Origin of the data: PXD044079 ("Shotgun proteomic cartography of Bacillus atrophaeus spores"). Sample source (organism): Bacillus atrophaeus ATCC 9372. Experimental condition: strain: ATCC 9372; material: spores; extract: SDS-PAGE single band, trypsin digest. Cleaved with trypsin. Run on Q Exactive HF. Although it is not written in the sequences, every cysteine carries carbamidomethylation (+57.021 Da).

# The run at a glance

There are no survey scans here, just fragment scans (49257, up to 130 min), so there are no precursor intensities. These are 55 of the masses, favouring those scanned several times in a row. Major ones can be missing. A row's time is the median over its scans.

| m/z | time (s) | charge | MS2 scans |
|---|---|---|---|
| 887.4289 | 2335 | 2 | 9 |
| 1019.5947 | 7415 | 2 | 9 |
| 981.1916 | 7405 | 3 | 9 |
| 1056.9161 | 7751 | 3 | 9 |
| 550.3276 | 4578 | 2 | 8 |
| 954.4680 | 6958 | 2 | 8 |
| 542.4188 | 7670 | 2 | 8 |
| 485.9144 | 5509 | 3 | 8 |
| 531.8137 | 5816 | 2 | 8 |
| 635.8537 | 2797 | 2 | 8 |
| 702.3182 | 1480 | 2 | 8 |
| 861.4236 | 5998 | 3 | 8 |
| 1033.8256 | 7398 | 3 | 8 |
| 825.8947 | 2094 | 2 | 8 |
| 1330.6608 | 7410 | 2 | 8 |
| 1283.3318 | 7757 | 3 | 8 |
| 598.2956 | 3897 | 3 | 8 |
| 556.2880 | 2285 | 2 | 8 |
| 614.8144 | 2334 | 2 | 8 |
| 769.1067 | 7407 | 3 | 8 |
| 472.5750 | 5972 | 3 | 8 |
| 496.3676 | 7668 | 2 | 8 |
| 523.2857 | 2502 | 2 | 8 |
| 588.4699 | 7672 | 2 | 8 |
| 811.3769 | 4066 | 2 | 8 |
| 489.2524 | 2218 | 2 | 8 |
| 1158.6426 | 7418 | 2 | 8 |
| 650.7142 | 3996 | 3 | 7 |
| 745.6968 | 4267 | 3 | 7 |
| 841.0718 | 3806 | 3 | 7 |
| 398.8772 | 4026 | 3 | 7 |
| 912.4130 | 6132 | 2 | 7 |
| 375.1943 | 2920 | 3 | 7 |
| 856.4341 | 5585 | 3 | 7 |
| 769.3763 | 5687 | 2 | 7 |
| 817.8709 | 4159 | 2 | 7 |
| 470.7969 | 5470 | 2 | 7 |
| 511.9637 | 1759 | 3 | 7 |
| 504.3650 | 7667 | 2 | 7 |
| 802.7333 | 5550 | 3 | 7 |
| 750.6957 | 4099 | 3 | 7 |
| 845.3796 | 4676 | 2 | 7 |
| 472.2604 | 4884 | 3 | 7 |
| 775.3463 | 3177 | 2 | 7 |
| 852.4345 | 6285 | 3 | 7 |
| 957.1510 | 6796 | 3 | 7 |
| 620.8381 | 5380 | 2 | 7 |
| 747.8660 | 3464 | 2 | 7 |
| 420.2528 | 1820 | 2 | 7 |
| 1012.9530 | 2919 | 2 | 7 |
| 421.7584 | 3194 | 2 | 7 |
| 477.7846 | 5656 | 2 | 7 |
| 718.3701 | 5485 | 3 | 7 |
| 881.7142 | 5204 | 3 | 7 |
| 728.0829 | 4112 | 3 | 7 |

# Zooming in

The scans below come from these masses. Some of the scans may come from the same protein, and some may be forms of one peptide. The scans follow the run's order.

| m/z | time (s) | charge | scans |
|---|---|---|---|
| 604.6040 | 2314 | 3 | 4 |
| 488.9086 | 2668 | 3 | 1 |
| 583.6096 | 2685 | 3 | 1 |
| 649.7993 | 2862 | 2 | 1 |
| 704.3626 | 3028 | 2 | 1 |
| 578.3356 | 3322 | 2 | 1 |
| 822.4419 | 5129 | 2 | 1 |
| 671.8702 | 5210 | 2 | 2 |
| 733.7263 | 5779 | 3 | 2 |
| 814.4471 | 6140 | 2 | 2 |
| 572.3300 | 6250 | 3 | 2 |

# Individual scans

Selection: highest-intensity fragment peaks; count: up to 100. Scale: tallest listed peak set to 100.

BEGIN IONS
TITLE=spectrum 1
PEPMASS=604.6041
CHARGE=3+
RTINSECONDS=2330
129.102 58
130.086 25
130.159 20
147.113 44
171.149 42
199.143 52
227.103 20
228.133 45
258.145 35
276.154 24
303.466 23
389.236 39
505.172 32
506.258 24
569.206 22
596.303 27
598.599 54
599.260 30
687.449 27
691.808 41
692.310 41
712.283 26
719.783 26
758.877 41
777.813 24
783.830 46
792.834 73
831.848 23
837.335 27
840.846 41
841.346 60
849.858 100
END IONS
What each peak is: none made
Candidate: none found

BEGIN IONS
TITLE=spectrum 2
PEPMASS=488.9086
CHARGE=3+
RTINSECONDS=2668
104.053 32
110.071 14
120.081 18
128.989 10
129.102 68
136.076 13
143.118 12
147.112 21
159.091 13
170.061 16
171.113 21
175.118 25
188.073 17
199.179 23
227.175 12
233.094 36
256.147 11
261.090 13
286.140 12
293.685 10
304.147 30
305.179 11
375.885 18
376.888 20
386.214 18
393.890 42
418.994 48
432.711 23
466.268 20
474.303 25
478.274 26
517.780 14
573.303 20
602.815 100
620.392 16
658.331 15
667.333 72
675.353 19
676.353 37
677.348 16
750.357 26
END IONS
What each peak is:
  104.05 imm M
  175.12 y_1
  233.09 a_2
  261.09 b_2
  466.27 y_8++
  474.30 y_4
  602.82 y_11++
  658.33 y_12-H2O++
  667.33 y_12++
Candidate: MESGESVRDSVIR (fairly high, 90%)
Source protein: YvcI (BATR1942_15295, A0ABM5M1D4)

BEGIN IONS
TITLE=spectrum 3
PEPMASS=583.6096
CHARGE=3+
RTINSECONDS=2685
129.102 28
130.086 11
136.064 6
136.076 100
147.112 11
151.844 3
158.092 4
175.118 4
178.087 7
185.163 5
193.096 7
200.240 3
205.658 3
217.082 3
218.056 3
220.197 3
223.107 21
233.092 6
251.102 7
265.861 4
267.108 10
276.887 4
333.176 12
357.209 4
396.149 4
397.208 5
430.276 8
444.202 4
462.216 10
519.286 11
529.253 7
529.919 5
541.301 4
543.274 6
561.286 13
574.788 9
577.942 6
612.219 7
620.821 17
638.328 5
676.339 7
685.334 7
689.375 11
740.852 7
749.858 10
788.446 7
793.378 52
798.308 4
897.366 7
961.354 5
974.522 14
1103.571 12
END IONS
What each peak is:
  129.10 y_1-H2O
  130.09 y_1-NH3
  136.08 imm Y
  147.11 y_1
  217.08 int SE
  223.11 a_2
  233.09 b_2-H2O
  251.10 b_2
  267.11 int EH
  333.18 y_3
  357.21 int KVE
  396.15 int EEH
  444.20 y_4-H2O
  462.22 y_4
  529.25 y_13+++
  543.27 y_5-H2O
  561.29 y_5
  577.94 p-NH3+++
  620.82 y_10++
  676.34 y_11-H2O++
  685.33 y_11++
  689.38 y_6
  740.85 y_12-H2O++
  749.86 y_12++
  788.45 y_7
  793.38 y_13++
  961.35 b_7
  974.52 y_8
  1103.57 y_9
Candidate: YSEEHEWVKVEGEK (high, 99%)
Source protein: Glycine cleavage system H protein (gcvH, A0ABM5M0M8)

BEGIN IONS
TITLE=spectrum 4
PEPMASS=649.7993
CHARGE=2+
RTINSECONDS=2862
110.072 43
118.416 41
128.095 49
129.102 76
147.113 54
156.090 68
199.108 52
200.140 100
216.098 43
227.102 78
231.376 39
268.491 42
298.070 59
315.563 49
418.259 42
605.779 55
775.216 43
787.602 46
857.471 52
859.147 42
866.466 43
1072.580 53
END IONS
What each peak is: none made
Candidate: unknown

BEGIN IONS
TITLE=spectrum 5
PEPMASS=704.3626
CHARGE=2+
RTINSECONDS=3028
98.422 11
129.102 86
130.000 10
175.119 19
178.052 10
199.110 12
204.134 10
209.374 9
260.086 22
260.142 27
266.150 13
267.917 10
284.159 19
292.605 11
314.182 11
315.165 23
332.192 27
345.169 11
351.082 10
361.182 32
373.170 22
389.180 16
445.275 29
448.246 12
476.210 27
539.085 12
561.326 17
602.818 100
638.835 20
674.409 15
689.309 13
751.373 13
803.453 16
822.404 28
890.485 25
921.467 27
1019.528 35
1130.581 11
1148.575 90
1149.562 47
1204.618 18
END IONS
What each peak is:
  175.12 y_1
  260.14 b_2
  361.18 a_3
  389.18 b_3
  448.25 y_4
  561.33 y_5
  638.84 y_11++
  674.41 y_6
  803.45 y_7
  890.49 y_8
  1019.53 y_9
  1148.58 y_10
Candidate: MKEESEIISVSR (high, 99%)
Source protein: Probable septum site-determining protein MinC (minC, A0ABM5LZM9)

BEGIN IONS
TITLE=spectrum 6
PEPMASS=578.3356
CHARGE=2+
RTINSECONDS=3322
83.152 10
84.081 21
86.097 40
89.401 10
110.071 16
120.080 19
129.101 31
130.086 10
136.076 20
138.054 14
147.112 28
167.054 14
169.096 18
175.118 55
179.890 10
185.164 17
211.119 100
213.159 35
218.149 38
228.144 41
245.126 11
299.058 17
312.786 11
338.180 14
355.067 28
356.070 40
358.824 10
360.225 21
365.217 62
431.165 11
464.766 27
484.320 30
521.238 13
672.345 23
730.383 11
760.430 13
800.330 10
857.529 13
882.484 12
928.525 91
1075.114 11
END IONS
What each peak is:
  86.10 imm L/I
  120.08 imm F
  169.10 int PA
  175.12 y_1
  185.16 int LV-CO
  211.12 b_2-NH3
  213.16 int LV
  228.14 b_2
  464.77 y_8++
  484.32 y_4
  672.35 b_6
  760.43 y_6
  882.48 b_8
  928.53 y_8
Candidate: ARPAFEPLVR (high, 99%)
Source protein: Phospholipid phosphatase (BATR1942_08530, A0ABM5LY74)

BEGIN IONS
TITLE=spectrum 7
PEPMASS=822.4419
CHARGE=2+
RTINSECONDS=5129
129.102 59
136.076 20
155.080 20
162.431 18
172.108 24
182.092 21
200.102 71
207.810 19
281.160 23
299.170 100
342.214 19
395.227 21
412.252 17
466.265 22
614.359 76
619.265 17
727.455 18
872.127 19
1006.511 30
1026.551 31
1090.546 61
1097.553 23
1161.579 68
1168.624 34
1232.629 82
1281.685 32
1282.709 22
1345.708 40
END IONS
What each peak is:
  172.11 a_2
  182.09 b_2-H2O
  200.10 b_2
  281.16 b_3-H2O
  299.17 b_3
  395.23 b_4-NH3
  412.25 b_4
  466.27 b_5-NH3
  614.36 y_5
  727.46 y_6
  1026.55 y_9-CH4SO
  1090.55 y_9
  1161.58 y_10
  1168.62 y_11-CH4SO
  1232.63 y_11
  1345.71 y_12
Candidate: QAVIAASEM[+15.9949]LPTQLR (high, 99%)
Source protein: Probable septum site-determining protein MinC (minC, A0ABM5LZM9)

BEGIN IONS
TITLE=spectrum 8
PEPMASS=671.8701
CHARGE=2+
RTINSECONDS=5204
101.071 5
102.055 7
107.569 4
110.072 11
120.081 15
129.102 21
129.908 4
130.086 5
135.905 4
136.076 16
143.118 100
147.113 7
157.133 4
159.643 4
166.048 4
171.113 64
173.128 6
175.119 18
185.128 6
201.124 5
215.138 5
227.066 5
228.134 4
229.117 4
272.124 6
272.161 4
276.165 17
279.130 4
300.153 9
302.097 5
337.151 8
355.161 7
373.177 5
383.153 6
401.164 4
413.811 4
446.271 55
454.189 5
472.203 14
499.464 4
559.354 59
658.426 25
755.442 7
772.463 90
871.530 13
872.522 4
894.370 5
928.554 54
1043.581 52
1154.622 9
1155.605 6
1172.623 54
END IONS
What each peak is:
  102.06 imm E
  143.12 a_2
  171.11 b_2
  175.12 y_1
  201.12 int VE-CO
  215.14 int LT
  229.12 int VE
  272.12 int DGV
  272.16 a_3
  276.17 y_2
  300.15 b_3
  302.10 int EDG
  401.16 int VEDG
  446.27 y_4
  454.19 b_5-H2O
  472.20 b_5
  559.35 y_5
  658.43 y_6
  755.44 y_7-NH3
  772.46 y_7
  871.53 y_8
  928.55 y_9
  1043.58 y_10
  1154.62 y_11-H2O
  1155.61 y_11-NH3
  1172.62 y_11
Candidate: AVEDGVNVIGLTR (high, 99%)
Source protein: Transcription attenuation protein MtrB (mtrB, A0ABM5LY06)

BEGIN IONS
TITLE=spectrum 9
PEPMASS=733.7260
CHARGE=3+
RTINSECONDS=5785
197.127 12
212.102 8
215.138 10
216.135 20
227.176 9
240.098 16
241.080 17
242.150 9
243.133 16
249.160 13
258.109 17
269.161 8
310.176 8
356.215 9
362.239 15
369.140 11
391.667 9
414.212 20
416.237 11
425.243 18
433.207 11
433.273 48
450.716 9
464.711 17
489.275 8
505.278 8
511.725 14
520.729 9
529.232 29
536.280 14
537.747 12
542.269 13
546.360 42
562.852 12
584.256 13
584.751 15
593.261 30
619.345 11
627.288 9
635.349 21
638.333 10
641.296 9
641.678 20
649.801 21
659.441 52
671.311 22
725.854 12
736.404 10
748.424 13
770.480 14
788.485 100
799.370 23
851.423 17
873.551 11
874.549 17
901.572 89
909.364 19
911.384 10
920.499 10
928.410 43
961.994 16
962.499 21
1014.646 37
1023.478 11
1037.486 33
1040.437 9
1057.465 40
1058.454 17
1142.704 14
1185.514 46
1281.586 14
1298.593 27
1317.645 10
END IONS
What each peak is:
  215.14 int IE-CO
  216.14 int SK
  227.18 int LI
  240.10 int QE-H2O
  242.15 int QL
  243.13 int IE
  249.16 a_2
  258.11 int QE
  356.22 int LIE
  362.24 y_3
  414.21 b_3
  433.27 y_4
  464.71 b_7++
  529.23 b_8++
  542.27 b_4
  546.36 y_5
  562.85 y_10-H2O++
  584.26 b_9-H2O++
  584.75 b_9-NH3++
  593.26 b_9++
  641.30 b_10-NH3++
  641.68 y_16+++
  649.80 b_10++
  659.44 y_6
  671.31 b_5
  770.48 y_7-H2O
  788.49 y_7
  799.37 b_6
  901.57 y_8
  911.38 b_7-NH3
  928.41 b_7
  1014.65 y_9
  1040.44 b_8-NH3
  1057.47 b_8
  1142.70 y_10
  1185.51 b_9
  1298.59 b_10
Candidate: YLHQEQEEQLIELIASKK (high, 99%)
Source protein: Probable septum site-determining protein MinC (minC, A0ABM5LZM9)

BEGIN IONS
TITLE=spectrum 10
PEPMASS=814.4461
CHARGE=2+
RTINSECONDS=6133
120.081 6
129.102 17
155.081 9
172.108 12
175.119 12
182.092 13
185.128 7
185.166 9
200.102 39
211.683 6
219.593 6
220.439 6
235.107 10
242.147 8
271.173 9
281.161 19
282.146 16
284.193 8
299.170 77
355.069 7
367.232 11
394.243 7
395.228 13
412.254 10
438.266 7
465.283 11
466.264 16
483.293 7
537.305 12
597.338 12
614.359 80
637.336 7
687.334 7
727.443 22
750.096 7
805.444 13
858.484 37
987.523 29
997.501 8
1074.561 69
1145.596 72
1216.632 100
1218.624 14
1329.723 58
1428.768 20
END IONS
Against scan 7, this peptide measures about 15.99 Da lighter. The peaks in common include scan 7's b_2, b_3, b_4, y_5 and y_6. Moved by the same mass: that scan's y_9 to 1074.56, y_10 to 1145.60, y_11 to 1216.63, y_12 to 1329.72.
What each peak is:
  172.11 a_2
  175.12 y_1
  182.09 b_2-H2O
  185.13 int IA
  200.10 b_2
  242.15 int QL
  271.17 a_3
  281.16 b_3-H2O
  282.15 b_3-NH3
  284.19 int AVI
  299.17 b_3
  394.24 b_4-H2O
  395.23 b_4-NH3
  412.25 b_4
  465.28 b_5-H2O
  466.26 b_5-NH3
  483.29 b_5
  537.31 b_6-NH3
  597.34 y_5-NH3
  614.36 y_5
  727.44 y_6
  805.44 p-H2O++
  858.48 y_7
  987.52 y_8
  997.50 b_10-NH3
  1074.56 y_9
  1145.60 y_10
  1216.63 y_11
  1329.72 y_12
Candidate: QAVIAASEMLPTQLR (high, 99%)
Source protein: Probable septum site-determining protein MinC (minC, A0ABM5LZM9)

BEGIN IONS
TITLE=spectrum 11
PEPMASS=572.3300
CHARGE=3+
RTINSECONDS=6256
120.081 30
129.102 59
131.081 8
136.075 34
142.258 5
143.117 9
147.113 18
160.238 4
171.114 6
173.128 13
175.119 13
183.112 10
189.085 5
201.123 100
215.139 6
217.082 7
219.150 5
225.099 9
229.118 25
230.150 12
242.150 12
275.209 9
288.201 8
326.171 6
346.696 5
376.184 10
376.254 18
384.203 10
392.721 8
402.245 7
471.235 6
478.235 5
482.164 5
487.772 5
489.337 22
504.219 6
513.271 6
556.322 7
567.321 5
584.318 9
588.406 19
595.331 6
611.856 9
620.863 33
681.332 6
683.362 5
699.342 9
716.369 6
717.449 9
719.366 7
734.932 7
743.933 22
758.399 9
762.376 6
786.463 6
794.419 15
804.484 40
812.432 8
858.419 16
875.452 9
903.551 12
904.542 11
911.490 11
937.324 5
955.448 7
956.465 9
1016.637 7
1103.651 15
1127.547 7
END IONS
What each peak is:
  120.08 imm F
  129.10 y_1-H2O
  147.11 y_1
  189.09 int SE-CO
  201.12 a_2
  215.14 int IT
  217.08 int SE
  225.10 int HS
  229.12 b_2
  230.15 int TK
  275.21 y_2
  376.18 b_3
  376.25 y_3
  384.20 int FVH
  471.24 int FVHS
  489.34 y_4
  588.41 y_5
  611.86 y_11-H2O++
  620.86 y_11++
  681.33 b_6-H2O
  699.34 b_6
  717.45 y_6
  734.93 y_13-H2O++
  743.93 y_13++
  786.46 y_7-H2O
  794.42 b_7-H2O
  804.48 y_7
  812.43 b_7
  903.55 y_8
  911.49 b_8
  1016.64 y_9
  1103.65 y_10
Candidate: DLFVHSIVSEVITKK (high, 99%)
Source protein: Probable septum site-determining protein MinC (minC, A0ABM5LZM9)

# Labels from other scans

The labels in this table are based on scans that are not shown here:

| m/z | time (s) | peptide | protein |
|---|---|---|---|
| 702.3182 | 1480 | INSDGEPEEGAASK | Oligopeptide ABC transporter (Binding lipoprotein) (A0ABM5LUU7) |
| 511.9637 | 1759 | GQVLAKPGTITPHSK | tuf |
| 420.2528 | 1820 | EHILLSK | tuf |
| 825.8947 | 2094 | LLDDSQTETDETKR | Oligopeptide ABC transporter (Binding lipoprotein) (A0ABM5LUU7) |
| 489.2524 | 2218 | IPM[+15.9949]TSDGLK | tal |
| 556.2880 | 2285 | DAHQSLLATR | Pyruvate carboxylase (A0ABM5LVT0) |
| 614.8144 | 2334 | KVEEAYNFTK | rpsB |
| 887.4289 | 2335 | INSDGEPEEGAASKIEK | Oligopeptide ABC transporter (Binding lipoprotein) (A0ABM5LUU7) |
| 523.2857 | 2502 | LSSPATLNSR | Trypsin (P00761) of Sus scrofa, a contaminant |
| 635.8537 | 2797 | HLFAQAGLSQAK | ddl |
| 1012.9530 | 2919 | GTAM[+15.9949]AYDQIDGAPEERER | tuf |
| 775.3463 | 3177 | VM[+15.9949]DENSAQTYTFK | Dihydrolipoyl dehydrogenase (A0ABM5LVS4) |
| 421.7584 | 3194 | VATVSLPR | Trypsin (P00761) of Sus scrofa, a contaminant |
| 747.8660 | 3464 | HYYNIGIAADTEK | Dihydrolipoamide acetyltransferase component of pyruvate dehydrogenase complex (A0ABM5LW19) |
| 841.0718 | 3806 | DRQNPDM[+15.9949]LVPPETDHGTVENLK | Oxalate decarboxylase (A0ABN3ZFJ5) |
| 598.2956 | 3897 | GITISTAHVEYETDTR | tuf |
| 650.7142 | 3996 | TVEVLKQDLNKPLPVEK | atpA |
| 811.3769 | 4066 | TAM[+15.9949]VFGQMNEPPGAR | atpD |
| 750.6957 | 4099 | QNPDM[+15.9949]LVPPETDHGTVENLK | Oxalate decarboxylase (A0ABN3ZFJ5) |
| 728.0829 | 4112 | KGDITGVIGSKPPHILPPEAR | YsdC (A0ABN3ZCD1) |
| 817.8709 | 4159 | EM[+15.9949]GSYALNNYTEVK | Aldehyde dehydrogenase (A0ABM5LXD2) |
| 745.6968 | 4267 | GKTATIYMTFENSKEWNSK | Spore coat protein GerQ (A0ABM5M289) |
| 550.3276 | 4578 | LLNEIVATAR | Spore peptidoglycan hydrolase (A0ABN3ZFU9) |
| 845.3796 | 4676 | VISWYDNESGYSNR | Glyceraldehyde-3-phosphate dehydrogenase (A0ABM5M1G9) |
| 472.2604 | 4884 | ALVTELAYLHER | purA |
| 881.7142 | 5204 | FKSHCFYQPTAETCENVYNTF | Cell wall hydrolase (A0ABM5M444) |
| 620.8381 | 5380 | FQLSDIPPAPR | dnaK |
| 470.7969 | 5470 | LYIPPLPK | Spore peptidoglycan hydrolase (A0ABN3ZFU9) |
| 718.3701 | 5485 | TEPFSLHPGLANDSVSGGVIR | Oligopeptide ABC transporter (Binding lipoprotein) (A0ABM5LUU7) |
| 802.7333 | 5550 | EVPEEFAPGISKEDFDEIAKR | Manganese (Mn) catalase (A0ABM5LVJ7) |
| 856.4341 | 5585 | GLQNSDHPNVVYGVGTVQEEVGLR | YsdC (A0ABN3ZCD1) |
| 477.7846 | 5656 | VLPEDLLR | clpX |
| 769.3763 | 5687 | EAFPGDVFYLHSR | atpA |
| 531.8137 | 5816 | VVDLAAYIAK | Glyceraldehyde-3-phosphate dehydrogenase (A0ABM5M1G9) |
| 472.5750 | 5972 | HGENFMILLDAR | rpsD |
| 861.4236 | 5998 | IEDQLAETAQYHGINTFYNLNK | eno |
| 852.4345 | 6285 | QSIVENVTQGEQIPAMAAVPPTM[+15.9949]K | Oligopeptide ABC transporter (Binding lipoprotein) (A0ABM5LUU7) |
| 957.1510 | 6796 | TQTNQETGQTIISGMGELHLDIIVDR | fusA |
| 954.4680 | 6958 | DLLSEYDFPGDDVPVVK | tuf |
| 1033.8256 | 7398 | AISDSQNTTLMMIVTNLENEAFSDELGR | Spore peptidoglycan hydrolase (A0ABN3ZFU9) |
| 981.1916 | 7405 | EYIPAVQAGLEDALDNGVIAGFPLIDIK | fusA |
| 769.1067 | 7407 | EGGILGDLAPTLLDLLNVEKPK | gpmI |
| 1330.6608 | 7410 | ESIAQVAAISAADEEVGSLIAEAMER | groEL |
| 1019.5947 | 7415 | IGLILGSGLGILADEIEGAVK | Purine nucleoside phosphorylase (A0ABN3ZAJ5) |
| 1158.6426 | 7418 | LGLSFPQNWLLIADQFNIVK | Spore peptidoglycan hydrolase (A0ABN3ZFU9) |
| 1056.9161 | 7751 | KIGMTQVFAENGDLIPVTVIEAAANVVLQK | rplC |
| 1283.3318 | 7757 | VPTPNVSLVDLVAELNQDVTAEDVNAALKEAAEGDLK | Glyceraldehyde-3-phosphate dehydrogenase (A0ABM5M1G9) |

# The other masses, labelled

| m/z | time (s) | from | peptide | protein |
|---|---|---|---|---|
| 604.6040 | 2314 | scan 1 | unknown | - |
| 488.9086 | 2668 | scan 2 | MESGESVRDSVIR | YvcI (A0ABM5M1D4) |
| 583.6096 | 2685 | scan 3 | YSEEHEWVKVEGEK | gcvH |
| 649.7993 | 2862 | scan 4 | unknown | - |
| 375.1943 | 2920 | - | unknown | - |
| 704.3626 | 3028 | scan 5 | MKEESEIISVSR | minC |
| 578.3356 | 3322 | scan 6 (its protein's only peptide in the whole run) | ARPAFEPLVR | Phospholipid phosphatase (A0ABM5LY74) (rests on one peptide) |
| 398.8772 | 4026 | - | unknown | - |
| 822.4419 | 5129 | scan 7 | QAVIAASEM[+15.9949]LPTQLR | minC |
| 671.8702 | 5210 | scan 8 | AVEDGVNVIGLTR | mtrB |
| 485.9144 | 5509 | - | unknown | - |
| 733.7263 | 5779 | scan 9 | YLHQEQEEQLIELIASKK | minC |
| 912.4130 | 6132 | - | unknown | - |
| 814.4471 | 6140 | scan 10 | QAVIAASEMLPTQLR | minC |
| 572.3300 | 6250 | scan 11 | DLFVHSIVSEVITKK | minC |
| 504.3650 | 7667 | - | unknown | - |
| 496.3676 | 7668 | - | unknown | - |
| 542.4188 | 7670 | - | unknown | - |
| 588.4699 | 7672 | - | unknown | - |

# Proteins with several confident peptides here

- Scans 5, 7, 9, 10 and 11: 4 peptides of Probable septum site-determining protein MinC (minC, A0ABM5LZM9). These scans cover residues 62-94, 99-110 and 161-175 of its 226 residues.